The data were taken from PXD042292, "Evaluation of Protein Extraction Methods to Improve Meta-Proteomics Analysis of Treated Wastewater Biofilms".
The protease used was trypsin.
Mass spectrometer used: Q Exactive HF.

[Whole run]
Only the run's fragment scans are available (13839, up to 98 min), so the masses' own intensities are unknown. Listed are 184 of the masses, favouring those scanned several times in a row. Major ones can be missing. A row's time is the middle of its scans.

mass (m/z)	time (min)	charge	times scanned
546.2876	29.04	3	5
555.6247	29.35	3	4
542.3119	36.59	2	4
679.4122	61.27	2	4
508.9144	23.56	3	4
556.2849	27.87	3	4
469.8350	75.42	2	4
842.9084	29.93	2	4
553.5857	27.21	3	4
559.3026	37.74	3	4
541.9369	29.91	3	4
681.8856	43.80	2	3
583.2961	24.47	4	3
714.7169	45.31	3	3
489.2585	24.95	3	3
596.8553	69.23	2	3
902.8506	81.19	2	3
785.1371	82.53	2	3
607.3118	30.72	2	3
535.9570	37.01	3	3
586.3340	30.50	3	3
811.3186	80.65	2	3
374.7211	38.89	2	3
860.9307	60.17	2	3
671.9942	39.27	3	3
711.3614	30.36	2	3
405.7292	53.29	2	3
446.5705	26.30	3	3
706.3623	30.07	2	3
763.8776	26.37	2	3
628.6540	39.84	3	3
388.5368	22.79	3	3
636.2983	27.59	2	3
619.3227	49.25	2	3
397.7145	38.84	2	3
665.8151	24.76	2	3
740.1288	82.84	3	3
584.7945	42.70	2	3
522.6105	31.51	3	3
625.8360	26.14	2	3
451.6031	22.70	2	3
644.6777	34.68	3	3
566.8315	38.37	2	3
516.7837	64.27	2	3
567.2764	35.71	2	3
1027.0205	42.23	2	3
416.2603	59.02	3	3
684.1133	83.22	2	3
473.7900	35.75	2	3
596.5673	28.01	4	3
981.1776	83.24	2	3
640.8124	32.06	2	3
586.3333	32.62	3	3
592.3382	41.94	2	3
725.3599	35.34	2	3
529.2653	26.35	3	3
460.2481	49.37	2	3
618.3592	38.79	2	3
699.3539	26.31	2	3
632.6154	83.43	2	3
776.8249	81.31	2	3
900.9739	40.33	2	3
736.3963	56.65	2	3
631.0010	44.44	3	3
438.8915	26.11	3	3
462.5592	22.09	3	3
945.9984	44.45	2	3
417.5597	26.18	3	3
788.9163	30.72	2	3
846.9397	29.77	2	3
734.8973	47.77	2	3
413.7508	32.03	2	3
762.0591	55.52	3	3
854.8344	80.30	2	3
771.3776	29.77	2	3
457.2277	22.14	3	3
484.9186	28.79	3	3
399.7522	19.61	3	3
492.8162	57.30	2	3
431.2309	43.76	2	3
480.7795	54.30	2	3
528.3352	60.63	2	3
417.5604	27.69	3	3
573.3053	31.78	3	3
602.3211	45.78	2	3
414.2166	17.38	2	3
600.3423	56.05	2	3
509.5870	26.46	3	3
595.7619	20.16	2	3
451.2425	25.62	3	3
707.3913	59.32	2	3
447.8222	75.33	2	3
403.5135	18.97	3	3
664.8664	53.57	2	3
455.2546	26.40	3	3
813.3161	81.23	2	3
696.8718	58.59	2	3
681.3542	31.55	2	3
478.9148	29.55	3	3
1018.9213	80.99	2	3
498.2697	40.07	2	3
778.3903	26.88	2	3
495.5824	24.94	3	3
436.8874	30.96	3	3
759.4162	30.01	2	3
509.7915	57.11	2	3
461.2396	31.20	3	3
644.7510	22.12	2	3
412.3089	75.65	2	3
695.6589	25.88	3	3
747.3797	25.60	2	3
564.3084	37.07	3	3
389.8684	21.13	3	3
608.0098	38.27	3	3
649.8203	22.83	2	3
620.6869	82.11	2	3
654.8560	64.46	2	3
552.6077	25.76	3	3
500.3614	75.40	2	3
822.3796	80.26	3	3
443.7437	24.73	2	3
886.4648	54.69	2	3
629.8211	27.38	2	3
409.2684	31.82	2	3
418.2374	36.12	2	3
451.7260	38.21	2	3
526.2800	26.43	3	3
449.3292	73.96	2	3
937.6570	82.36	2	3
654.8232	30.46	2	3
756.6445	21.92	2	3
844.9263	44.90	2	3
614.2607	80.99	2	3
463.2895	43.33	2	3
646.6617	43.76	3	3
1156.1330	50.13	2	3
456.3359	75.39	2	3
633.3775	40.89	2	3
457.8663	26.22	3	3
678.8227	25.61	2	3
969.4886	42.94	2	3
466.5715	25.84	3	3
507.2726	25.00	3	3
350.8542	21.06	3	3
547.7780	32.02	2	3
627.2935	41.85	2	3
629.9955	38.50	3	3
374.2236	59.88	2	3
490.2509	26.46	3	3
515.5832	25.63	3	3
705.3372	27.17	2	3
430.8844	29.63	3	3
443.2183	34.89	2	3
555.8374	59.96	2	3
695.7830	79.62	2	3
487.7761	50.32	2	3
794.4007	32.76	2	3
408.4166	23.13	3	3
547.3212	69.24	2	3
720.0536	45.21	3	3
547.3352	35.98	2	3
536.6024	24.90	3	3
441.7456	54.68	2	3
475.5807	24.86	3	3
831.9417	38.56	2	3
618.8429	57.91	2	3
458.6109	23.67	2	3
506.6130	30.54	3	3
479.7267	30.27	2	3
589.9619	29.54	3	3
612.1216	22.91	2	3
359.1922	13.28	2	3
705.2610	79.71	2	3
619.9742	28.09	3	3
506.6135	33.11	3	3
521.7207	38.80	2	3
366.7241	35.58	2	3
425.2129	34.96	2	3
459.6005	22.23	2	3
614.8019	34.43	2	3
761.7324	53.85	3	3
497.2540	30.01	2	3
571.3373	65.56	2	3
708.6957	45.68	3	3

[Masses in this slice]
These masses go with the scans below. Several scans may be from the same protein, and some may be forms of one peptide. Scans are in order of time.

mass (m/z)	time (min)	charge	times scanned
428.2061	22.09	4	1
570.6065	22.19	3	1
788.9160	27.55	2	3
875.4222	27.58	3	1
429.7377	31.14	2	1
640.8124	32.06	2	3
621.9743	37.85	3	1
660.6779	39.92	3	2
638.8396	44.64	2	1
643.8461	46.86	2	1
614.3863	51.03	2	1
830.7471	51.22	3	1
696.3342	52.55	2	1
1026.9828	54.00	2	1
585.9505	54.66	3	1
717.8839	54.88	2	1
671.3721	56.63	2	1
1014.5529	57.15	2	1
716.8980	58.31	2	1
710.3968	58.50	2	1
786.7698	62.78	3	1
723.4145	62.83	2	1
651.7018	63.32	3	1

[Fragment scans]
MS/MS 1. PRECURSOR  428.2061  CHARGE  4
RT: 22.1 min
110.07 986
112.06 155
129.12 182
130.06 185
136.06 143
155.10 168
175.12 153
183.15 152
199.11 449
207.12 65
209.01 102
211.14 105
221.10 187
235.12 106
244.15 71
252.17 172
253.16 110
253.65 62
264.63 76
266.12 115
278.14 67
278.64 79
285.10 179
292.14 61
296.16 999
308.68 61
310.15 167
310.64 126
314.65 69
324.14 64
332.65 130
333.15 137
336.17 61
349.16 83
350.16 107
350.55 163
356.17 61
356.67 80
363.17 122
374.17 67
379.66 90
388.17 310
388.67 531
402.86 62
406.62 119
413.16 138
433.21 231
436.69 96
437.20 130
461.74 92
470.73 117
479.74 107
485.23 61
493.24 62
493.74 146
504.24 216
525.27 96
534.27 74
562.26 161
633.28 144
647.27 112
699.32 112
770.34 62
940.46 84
Best match: RFEEHLQHEAEER - 0.99
Identified fragments: 110.07 H immonium | 175.12 y(1) | 350.16 b(5)++ | 402.86 b(9)+++ | 433.21 b(3) | 470.73 b(7)++ | 504.24 y(4) | 534.27 a(4) | 562.26 b(4) | 633.28 y(5) | 699.32 b(5) | 770.34 y(6) | 940.46 b(7)

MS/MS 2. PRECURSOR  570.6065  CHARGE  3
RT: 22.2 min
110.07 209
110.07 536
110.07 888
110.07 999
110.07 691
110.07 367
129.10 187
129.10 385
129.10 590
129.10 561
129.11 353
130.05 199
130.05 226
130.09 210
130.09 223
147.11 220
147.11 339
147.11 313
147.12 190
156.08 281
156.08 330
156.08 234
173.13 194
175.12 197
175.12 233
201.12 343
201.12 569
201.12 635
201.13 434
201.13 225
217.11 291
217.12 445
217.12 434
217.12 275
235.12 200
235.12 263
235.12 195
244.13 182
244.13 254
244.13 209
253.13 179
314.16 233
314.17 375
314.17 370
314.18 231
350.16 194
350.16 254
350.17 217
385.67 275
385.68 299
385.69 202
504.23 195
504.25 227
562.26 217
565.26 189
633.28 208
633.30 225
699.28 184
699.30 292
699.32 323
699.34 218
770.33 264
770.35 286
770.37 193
Same neutral mass as scan 1, at another charge and at about the same time. Recurring here: that scan's b(4), b(5), b(5)++, y(1), y(4), y(5) and y(6).
Best match: RFEEHLQHEAEER - 0.98
Identified fragments: 110.07 H immonium | 175.12 y(1) | 217.11 b(3)++ | 350.16 b(5)++ | 385.68 y(6)++ | 504.25 y(4) | 562.26 b(4) | 633.28 y(5) | 699.32 b(5) | 770.35 y(6)

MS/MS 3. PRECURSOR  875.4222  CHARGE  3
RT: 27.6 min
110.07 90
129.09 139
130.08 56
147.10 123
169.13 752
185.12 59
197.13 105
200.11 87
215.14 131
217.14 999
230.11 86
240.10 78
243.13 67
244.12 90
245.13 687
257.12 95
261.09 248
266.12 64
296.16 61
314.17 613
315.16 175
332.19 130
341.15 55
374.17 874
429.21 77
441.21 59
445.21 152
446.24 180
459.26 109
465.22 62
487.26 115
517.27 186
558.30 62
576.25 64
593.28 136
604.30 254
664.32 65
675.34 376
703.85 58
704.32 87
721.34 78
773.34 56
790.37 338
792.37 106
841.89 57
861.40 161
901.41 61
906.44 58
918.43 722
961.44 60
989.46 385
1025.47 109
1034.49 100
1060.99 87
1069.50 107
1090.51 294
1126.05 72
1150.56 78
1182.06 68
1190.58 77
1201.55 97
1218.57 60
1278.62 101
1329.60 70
Best match: LMEIAQQQHAQQQTAGADASANNAK - 0.99
Identified fragments: 110.07 H immonium | 215.14 internal EI-CO | 217.14 a(2) | 230.11 internal QT | 243.13 internal EI | 245.13 b(2) | 257.12 internal QQ | 261.09 internal ME | 266.12 internal QH | 296.16 internal EIA-H2O | 314.17 internal EIA | 315.16 y(3)-NH3 | 332.19 y(3) | 374.17 b(3) | 429.21 y(4)-NH3 | 445.21 internal MEIA | 446.24 y(4) | 465.22 internal QQHA | 487.26 b(4) | 517.27 y(5) | 558.30 b(5) | 604.30 y(6) | 675.34 y(7) | 703.85 b(12)++ | 773.34 y(8)-NH3 | 790.37 y(8) | 841.89 y(17)++ | 861.40 y(9) | 918.43 y(10) | 961.44 y(19)-NH3++ | 989.46 y(11) | 1025.47 y(20)-NH3++ | 1060.99 y(21)-NH3++ | 1069.50 y(21)++ | 1090.51 y(12) | 1126.05 y(22)++ | 1150.56 b(10) | 1182.06 y(23)-NH3++ | 1201.55 y(13)-NH3 | 1218.57 y(13) | 1278.62 b(11) | 1329.60 y(14)-NH3

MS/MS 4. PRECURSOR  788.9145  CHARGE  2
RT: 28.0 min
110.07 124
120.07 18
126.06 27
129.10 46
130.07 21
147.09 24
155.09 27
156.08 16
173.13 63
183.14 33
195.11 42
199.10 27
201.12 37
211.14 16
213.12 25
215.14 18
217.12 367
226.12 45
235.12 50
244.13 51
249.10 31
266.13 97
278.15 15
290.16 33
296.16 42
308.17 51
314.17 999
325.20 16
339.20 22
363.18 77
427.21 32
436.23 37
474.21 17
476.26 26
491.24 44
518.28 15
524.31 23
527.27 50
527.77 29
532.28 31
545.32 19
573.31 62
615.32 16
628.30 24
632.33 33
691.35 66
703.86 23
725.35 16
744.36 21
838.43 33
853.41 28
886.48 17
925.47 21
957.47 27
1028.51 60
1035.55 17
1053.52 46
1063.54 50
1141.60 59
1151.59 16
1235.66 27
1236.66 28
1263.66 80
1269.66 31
Best match: GIHQLANVENQTPR - 0.90
Identified fragments: 110.07 H immonium | 290.16 b(3)-H2O | 308.17 b(3) | 436.23 b(4) | 615.32 y(5) | 703.86 y(12)++ | 744.36 y(6) | 957.47 y(8) | 1028.51 y(9) | 1141.60 y(10) | 1269.66 y(11)

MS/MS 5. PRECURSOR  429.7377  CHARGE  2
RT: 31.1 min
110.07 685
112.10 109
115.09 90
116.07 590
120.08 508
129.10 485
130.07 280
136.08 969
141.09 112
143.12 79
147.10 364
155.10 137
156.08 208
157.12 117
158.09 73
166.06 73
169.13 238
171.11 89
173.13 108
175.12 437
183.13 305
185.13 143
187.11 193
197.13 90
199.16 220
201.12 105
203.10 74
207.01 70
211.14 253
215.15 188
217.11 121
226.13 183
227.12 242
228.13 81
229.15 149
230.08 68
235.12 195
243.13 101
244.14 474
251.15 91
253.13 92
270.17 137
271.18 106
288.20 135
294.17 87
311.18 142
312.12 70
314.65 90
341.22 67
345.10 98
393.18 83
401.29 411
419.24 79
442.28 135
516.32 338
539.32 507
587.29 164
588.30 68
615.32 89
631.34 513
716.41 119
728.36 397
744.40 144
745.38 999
Best match: INDDIIR - 0.98
Identified fragments: 158.09 y(1)-NH3 | 175.12 y(1) | 228.13 b(2) | 271.18 y(2)-NH3 | 288.20 y(2) | 345.10 internal NDD | 401.29 y(3) | 516.32 y(4) | 631.34 y(5) | 728.36 y(6)-NH3 | 745.38 y(6)

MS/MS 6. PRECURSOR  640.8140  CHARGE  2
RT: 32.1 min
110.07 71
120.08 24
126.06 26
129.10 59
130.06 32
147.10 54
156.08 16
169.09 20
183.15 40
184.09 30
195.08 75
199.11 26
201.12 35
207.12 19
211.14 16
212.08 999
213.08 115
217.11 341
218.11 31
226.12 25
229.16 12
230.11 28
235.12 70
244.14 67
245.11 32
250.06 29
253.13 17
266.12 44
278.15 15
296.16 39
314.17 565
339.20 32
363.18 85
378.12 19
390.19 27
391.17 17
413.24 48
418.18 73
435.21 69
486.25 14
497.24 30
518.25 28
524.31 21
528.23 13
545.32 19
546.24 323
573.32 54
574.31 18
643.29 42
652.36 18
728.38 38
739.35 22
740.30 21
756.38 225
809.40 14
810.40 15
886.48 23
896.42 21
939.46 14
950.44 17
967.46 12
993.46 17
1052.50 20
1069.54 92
Best match: unknown

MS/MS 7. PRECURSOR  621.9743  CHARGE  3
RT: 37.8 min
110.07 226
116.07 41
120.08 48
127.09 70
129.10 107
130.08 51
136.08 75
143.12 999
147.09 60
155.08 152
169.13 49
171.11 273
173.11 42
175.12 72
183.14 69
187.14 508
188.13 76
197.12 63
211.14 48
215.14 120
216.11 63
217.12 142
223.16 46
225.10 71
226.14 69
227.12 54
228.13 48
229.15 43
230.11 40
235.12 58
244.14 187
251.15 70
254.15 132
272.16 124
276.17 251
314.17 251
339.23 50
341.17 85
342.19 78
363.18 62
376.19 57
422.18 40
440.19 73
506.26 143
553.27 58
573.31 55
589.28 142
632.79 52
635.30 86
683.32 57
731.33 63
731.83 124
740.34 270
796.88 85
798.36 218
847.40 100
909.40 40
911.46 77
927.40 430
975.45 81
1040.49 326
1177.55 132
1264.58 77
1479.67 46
Best match: GITINTSHIEYETETR - 0.99
Identified fragments: 110.07 H immonium | 130.08 y(2)-NH3++ | 136.08 Y immonium | 143.12 a(2) | 171.11 b(2) | 175.12 y(1) | 215.14 internal IT | 223.16 internal HI-CO | 225.10 internal SH | 228.13 internal IN | 251.15 internal HI | 254.15 b(3)-H2O | 272.16 b(3) | 276.17 y(2) | 440.19 internal NTSH | 506.26 y(4) | 589.28 y(9)++ | 632.79 y(10)++ | 635.30 y(5) | 683.32 y(11)++ | 731.33 y(12)-H2O++ | 731.83 y(12)-NH3++ | 740.34 y(12)++ | 796.88 y(13)++ | 798.36 y(6) | 847.40 y(14)++ | 909.40 y(7)-H2O | 927.40 y(7) | 1040.49 y(8) | 1177.55 y(9) | 1264.58 y(10) | 1479.67 y(12)

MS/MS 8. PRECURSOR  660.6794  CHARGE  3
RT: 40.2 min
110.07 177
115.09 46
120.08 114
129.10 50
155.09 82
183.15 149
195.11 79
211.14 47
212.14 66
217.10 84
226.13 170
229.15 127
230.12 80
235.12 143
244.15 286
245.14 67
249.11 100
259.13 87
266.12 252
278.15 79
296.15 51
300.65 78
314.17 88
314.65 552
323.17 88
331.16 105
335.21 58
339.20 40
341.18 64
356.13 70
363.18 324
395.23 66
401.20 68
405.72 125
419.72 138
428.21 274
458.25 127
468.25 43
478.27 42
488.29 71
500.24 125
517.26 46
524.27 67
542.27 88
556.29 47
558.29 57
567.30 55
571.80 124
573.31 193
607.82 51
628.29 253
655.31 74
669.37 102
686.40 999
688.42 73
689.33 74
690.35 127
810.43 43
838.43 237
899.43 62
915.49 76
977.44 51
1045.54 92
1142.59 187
Best match: SLAEQGVTKEVIPPYYSV - 0.45
Identified fragments: 401.20 b(4) | 571.80 b(11)++ | 628.29 y(5) | 838.43 y(7) | 1142.59 b(11)

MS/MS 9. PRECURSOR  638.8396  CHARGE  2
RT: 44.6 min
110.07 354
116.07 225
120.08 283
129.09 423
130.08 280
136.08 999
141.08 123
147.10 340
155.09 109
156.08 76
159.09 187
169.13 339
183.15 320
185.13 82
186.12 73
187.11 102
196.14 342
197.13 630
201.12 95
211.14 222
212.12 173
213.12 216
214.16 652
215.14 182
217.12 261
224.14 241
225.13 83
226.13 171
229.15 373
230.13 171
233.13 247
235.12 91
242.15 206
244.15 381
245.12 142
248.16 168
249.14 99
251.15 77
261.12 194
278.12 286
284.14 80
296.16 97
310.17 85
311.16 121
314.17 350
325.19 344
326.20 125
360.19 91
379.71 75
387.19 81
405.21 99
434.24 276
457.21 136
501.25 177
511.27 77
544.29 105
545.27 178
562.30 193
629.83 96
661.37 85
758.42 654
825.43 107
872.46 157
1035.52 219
Best match: QLYNPVQWTK - 0.99
Identified fragments: 136.08 Y immonium | 159.09 W immonium | 214.16 a(2) | 224.14 b(2)-H2O | 225.13 b(2)-NH3 | 242.15 b(2) | 248.16 y(2) | 325.19 internal PVQ | 379.71 y(6)++ | 405.21 b(3) | 434.24 y(3) | 501.25 b(4)-H2O | 511.27 internal PVQW | 544.29 y(4)-H2O | 545.27 y(4)-NH3 | 562.30 y(4) | 629.83 precursor-H2O++ | 661.37 y(5) | 758.42 y(6) | 825.43 b(7)-H2O | 872.46 y(7) | 1035.52 y(8)

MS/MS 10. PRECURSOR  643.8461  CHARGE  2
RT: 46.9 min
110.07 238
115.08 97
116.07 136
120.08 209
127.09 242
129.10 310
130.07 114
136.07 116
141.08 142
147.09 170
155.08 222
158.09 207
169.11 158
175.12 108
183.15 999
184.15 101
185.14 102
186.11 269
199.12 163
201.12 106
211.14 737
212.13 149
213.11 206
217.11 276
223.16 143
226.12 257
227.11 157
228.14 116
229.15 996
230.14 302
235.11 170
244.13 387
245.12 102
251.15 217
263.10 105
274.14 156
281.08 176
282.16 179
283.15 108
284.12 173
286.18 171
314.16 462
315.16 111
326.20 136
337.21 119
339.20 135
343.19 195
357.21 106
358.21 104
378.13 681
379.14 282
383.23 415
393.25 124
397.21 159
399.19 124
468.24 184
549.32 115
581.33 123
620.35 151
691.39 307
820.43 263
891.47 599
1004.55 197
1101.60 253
Best match: NAPLAEAAFLNR - 0.99
Identified fragments: 120.08 F immonium | 158.09 a(2) | 175.12 y(1) | 549.32 y(4) | 620.35 y(5) | 691.39 y(6) | 820.43 y(7) | 891.47 y(8) | 1004.55 y(9) | 1101.60 y(10)

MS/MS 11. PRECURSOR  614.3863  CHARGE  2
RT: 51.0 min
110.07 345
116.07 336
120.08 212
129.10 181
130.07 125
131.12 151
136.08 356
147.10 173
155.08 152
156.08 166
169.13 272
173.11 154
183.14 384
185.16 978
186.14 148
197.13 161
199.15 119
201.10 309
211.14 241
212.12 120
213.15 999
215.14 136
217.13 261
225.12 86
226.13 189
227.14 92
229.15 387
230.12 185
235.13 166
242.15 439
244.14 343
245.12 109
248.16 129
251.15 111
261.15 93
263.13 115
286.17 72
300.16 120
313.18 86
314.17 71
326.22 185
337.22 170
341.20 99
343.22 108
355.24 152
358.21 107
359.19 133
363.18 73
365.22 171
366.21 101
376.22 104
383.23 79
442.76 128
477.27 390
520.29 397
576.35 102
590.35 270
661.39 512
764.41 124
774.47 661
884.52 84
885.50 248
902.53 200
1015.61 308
Best match: VLLQLALTQTK - 0.99
Identified fragments: 185.16 a(2) | 248.16 y(2) | 355.24 internal LLQ | 358.21 y(3)-H2O | 359.19 y(3)-NH3 | 376.22 y(3) | 442.76 y(8)-H2O++ | 477.27 y(4) | 590.35 y(5) | 661.39 y(6) | 774.47 y(7) | 884.52 y(8)-H2O | 885.50 y(8)-NH3 | 902.53 y(8) | 1015.61 y(9)

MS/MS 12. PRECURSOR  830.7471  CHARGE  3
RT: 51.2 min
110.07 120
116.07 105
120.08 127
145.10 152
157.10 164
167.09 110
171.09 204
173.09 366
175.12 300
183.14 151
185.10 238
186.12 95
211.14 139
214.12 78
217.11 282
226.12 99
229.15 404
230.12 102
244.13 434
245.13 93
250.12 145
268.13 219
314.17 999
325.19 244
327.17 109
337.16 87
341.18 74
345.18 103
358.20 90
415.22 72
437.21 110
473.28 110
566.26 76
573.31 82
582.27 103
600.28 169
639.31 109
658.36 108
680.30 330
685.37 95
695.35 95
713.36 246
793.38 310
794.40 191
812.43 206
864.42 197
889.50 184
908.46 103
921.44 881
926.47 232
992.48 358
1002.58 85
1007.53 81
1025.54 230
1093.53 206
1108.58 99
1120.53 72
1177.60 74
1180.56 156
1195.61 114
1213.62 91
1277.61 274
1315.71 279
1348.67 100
Best match: EGIYHIVNVTSPSTAGAINEFDR - 0.99
Identified fragments: 110.07 H immonium | 120.08 F immonium | 145.10 internal TA-CO | 173.09 internal TA | 175.12 y(1) | 214.12 internal VN | 437.21 y(3) | 566.26 y(4) | 582.27 b(5)-H2O | 600.28 b(5) | 639.31 y(12)++ | 680.30 y(5) | 685.37 a(6) | 695.35 b(6)-H2O | 713.36 b(6) | 793.38 y(6) | 812.43 b(7) | 864.42 y(7) | 908.46 b(8)-H2O | 921.44 y(8) | 926.47 b(8) | 992.48 y(9) | 1007.53 b(9)-H2O | 1025.54 b(9) | 1093.53 y(10) | 1108.58 b(10)-H2O | 1180.56 y(11) | 1195.61 b(11)-H2O | 1213.62 b(11) | 1277.61 y(12)

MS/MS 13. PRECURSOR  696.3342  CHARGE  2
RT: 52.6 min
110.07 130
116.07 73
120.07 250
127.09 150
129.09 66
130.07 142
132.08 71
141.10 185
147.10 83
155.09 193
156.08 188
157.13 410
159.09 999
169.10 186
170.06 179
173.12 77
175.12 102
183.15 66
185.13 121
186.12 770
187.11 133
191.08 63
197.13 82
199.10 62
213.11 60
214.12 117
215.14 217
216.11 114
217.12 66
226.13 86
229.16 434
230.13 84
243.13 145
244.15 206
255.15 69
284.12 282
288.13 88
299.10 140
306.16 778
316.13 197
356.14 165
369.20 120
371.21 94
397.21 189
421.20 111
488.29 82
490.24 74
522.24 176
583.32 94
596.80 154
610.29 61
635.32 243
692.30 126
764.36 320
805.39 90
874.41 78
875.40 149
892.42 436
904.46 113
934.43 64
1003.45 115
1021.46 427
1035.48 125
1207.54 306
Best match: AIWEQELTDMR - 0.99
Identified fragments: 157.13 a(2) | 159.09 W immonium | 175.12 y(1) | 185.13 b(2) | 197.13 internal LT-H2O | 215.14 internal LT | 243.13 internal EL | 288.13 internal WE-CO | 306.16 y(2) | 316.13 internal WE | 371.21 b(3) | 522.24 y(4) | 635.32 y(5) | 764.36 y(6) | 874.41 y(7)-H2O | 875.40 y(7)-NH3 | 892.42 y(7) | 1003.45 y(8)-H2O | 1021.46 y(8) | 1207.54 y(9)

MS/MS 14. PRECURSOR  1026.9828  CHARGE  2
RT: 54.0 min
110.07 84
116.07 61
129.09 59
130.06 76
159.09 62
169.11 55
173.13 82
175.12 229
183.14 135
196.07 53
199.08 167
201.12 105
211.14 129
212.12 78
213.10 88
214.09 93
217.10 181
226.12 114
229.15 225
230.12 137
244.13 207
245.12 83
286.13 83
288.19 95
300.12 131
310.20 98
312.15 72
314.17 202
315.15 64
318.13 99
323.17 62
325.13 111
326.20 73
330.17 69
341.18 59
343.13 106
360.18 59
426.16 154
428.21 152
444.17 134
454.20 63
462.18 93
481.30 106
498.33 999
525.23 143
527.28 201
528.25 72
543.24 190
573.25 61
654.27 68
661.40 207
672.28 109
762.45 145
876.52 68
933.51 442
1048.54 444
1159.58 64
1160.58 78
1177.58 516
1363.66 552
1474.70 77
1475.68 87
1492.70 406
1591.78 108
Best match: GSSETVEWEDGNTYPLLR - 0.99
Identified fragments: 159.09 W immonium | 173.13 internal TV-CO | 175.12 y(1) | 201.12 internal TV | 211.14 internal PL | 318.13 internal SET | 330.17 internal ETV | 343.13 b(4)-H2O | 444.17 b(5)-H2O | 462.18 b(5) | 498.33 y(4) | 543.24 b(6)-H2O | 661.40 y(5) | 672.28 b(7)-H2O | 762.45 y(6) | 933.51 y(8) | 1048.54 y(9) | 1159.58 y(10)-H2O | 1160.58 y(10)-H2O isotope | 1177.58 y(10) | 1363.66 y(11) | 1474.70 y(12)-H2O | 1475.68 y(12)-NH3 | 1492.70 y(12) | 1591.78 y(13)

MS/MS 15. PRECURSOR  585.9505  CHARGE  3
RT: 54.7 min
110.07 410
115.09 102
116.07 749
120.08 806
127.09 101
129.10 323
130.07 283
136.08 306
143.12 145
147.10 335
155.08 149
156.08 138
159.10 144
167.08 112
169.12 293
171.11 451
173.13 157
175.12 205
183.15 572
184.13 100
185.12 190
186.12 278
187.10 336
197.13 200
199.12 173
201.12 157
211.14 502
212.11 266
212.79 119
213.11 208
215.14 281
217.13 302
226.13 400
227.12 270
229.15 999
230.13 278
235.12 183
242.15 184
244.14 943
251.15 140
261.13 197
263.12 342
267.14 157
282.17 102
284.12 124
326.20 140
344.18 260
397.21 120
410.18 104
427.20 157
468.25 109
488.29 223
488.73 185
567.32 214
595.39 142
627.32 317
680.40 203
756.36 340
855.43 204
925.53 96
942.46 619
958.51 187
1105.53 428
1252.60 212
Best match: IGADFFYSVESLHDR - 0.99
Identified fragments: 110.07 H immonium | 120.08 F immonium | 136.08 Y immonium | 143.12 a(2) | 175.12 y(1) | 242.15 b(3) | 410.18 y(3)-NH3 | 427.20 y(3) | 627.32 y(5) | 756.36 y(6) | 855.43 y(7) | 942.46 y(8) | 1105.53 y(9) | 1252.60 y(10)

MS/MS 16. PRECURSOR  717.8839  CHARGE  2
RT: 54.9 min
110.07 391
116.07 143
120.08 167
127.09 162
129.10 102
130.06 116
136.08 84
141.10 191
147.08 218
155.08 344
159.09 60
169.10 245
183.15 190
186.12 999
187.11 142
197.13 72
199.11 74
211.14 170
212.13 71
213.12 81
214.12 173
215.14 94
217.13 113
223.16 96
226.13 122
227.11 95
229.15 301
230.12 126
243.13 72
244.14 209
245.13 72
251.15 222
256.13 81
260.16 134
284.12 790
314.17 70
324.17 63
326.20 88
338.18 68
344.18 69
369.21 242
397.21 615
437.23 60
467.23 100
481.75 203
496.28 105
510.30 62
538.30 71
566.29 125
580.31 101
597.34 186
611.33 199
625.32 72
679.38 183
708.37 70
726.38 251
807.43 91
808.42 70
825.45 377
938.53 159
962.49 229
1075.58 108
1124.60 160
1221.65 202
Best match: unidentified

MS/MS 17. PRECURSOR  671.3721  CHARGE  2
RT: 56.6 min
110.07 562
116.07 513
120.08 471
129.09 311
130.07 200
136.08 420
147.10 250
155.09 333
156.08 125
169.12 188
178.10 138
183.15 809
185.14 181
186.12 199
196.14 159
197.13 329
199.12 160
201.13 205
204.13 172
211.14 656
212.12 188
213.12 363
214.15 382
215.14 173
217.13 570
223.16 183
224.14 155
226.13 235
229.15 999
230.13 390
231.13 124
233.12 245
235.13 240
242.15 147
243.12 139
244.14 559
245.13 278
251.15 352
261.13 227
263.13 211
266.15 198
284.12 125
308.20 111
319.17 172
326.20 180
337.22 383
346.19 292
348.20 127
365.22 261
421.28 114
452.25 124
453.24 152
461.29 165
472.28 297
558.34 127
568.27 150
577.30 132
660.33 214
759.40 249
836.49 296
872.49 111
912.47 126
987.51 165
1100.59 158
Best match: QLLDIVNNLDGK - 0.90
Identified fragments: 186.12 y(2)-H2O | 204.13 y(2) | 224.14 b(2)-H2O | 242.15 b(2) | 337.22 b(3)-H2O | 452.25 b(4)-H2O | 453.24 b(4)-NH3 | 660.33 y(6) | 759.40 y(7) | 872.49 y(8) | 987.51 y(9) | 1100.59 y(10)

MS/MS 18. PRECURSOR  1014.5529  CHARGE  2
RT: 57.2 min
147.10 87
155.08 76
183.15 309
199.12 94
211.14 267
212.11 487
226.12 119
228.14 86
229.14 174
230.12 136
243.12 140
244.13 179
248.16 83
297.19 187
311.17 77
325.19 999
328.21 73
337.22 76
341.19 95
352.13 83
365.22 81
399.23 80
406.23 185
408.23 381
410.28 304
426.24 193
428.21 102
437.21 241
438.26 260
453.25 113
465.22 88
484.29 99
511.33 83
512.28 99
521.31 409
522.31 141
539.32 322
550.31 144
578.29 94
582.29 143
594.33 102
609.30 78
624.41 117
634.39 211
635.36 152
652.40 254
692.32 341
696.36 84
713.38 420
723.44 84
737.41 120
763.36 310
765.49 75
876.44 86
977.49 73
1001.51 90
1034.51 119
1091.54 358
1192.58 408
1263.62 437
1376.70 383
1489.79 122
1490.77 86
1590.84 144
Best match: LPNITILATGGTIAGGGDSATK - 0.99
Identified fragments: 183.15 a(2) | 211.14 b(2) | 248.16 y(2) | 297.19 a(3) | 325.19 b(3) | 406.23 y(4) | 426.24 internal PNIT | 511.33 a(5) | 521.31 b(5)-H2O | 539.32 b(5) | 624.41 a(6) | 634.39 b(6)-H2O | 652.40 b(6) | 692.32 y(8) | 763.36 y(9) | 765.49 b(7) | 876.44 y(10) | 977.49 y(11) | 1034.51 y(12) | 1091.54 y(13) | 1192.58 y(14) | 1263.62 y(15) | 1376.70 y(16) | 1489.79 y(17) | 1590.84 y(18)

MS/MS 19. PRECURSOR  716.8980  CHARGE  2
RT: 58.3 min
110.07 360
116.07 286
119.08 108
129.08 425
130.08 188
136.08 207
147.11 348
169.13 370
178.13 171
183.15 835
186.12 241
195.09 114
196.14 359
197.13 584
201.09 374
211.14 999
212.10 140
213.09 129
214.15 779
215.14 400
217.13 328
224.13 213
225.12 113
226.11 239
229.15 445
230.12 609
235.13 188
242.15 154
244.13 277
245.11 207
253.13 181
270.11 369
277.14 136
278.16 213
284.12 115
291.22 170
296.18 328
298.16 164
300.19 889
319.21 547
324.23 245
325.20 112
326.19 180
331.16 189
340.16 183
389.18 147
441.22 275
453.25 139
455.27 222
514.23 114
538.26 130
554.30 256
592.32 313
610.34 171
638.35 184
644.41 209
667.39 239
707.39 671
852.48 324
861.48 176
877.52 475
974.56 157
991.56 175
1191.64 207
Best match: QIAENPILLYMK - 0.99
Identified fragments: 136.08 Y immonium | 214.15 a(2) | 242.15 b(2) | 278.16 y(2) | 441.22 y(3) | 538.26 b(5)-H2O | 554.30 y(4) | 667.39 y(5) | 861.48 b(8)-H2O | 877.52 y(7) | 974.56 b(9)-H2O | 991.56 y(8) | 1191.64 y(10)

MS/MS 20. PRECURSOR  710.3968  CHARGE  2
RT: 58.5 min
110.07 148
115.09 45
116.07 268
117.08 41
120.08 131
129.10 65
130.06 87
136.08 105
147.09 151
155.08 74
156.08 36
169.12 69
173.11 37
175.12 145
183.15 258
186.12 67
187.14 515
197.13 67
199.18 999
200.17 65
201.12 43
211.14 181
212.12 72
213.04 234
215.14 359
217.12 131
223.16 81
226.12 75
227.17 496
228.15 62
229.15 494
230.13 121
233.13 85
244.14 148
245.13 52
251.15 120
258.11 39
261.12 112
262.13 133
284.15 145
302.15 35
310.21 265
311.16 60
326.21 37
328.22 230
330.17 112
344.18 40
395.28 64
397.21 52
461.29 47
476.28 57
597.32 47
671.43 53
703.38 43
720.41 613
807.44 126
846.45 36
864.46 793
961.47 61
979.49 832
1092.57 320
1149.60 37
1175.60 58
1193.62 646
Best match: LITLDGSPFSTLR - 0.99
Identified fragments: 120.08 F immonium | 175.12 y(1) | 197.13 internal IT-H2O | 199.18 a(2) | 215.14 internal IT | 310.21 b(3)-H2O | 328.22 b(3) | 330.17 internal TLD | 476.28 y(4) | 703.38 y(6)-NH3 | 720.41 y(6) | 807.44 y(7) | 846.45 y(8)-H2O | 864.46 y(8) | 961.47 y(9)-H2O | 979.49 y(9) | 1092.57 y(10) | 1193.62 y(11)

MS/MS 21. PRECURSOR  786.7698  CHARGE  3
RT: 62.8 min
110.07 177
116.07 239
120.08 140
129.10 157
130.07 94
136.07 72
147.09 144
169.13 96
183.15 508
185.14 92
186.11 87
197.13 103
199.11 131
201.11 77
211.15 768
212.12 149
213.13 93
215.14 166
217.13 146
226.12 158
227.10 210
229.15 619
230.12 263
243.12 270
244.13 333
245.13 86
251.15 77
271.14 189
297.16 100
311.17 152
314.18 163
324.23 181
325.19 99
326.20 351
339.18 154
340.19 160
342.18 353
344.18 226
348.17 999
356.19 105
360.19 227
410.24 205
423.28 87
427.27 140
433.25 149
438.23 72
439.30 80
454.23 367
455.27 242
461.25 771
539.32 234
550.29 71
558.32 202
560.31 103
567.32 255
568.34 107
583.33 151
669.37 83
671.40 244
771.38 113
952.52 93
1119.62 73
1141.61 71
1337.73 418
Best match: VGNALPLENIPVGTVIHNIEMK - 0.85
Identified fragments: 110.07 H immonium | 129.10 a(2) | 271.14 b(3) | 342.18 b(4) | 427.27 a(5) | 438.23 b(5)-NH3 | 455.27 b(5) | 669.37 y(12)++ | 771.38 y(6) | 952.52 y(17)++ | 1141.61 y(10) | 1337.73 y(12)

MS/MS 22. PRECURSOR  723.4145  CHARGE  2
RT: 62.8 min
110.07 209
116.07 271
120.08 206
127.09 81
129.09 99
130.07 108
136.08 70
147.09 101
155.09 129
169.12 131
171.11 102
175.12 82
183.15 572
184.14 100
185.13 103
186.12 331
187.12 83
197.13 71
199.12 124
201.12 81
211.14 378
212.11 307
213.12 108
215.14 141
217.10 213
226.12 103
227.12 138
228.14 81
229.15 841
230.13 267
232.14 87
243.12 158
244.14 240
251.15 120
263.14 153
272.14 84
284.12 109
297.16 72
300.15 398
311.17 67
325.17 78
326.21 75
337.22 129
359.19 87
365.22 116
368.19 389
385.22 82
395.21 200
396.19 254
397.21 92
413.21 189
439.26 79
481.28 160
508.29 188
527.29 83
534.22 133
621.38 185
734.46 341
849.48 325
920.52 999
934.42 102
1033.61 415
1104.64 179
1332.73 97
Best match: IGGNAIADIIIYGR - 0.90
Identified fragments: 136.08 Y immonium | 171.11 b(2) | 175.12 y(1) | 228.14 b(3) | 232.14 y(2) | 385.22 a(5) | 395.21 y(3) | 396.19 b(5)-NH3 | 413.21 b(5) | 508.29 y(4) | 621.38 y(5) | 734.46 y(6) | 849.48 y(7) | 920.52 y(8) | 1033.61 y(9) | 1104.64 y(10) | 1332.73 y(13)

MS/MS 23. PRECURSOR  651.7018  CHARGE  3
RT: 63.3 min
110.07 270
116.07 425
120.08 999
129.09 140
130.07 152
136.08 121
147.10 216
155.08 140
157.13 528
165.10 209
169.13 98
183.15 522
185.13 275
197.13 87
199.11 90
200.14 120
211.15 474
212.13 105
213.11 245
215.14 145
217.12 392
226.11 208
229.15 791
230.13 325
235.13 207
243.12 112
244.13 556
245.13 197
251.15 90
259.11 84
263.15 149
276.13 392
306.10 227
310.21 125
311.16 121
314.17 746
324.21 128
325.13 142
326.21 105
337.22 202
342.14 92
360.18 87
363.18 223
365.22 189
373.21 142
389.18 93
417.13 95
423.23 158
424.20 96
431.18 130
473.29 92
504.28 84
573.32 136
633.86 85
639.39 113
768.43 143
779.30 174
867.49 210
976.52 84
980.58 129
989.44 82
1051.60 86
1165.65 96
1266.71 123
Best match: ALFQNLTNALVEHELIK - 0.99
Identified fragments: 110.07 H immonium | 120.08 F immonium | 157.13 a(2) | 185.13 b(2) | 633.86 y(11)++ | 639.39 y(5) | 768.43 y(6) | 867.49 y(7) | 980.58 y(8) | 1051.60 y(9) | 1165.65 y(10) | 1266.71 y(11)

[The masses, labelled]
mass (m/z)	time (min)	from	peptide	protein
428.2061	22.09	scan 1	RFEEHLQHEAEER	uspG
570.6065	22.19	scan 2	RFEEHLQHEAEER	uspG
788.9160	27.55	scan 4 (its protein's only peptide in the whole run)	GIHQLANVENQTPR	hybO (rests on one peptide)
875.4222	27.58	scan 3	LMEIAQQQHAQQQTAGADASANNAK	dnaK
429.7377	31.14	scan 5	INDDIIR	rpsF
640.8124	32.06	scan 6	unlabelled	-
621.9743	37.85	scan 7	GITINTSHIEYETETR	tuf
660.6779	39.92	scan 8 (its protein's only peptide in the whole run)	SLAEQGVTKEVIPPYYSV (only a guess)	carB, if the peptide is right (rests on one peptide)
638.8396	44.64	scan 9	QLYNPVQWTK	fabD
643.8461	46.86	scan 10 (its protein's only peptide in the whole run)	NAPLAEAAFLNR	Porin (S7Y5B2) (rests on one peptide)
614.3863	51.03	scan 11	VLLQLALTQTK	ansB
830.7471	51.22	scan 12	EGIYHIVNVTSPSTAGAINEFDR	rpsF
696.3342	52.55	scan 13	AIWEQELTDMR	aspC
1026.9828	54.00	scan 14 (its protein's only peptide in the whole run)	GSSETVEWEDGNTYPLLR	rpmE2 (rests on one peptide)
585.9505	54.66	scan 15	IGADFFYSVESLHDR	fusA
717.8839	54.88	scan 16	unlabelled	-
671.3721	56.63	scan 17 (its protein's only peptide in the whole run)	QLLDIVNNLDGK	pyrG (rests on one peptide)
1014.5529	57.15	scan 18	LPNITILATGGTIAGGGDSATK	ansB
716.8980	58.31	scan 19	QIAENPILLYMK	grxD
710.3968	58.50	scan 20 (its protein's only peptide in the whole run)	LITLDGSPFSTLR	DNA protection during starvation protein (A0A1B4XSA1) (rests on one peptide)
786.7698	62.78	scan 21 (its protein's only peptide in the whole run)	VGNALPLENIPVGTVIHNIEMK	rplB (rests on one peptide)
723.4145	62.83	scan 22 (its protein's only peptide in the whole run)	IGGNAIADIIIYGR	Flavocytochrome c (A0A3N3PYS3) (rests on one peptide)
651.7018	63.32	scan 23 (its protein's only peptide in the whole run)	ALFQNLTNALVEHELIK	rplQ (rests on one peptide)

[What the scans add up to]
- Scans 5 and 12: 2 peptides of Small ribosomal subunit protein bS6 (rpsF, Q839Z0, Enterococcus faecalis). These scans cover residues 60-82 and 86-92 of its 100 residues.
- Scans 11 and 18: 2 peptides of L-asparaginase 2 (ansB, P00805, Escherichia coli). These scans cover residues 23-44 and 326-336 of its 348 residues.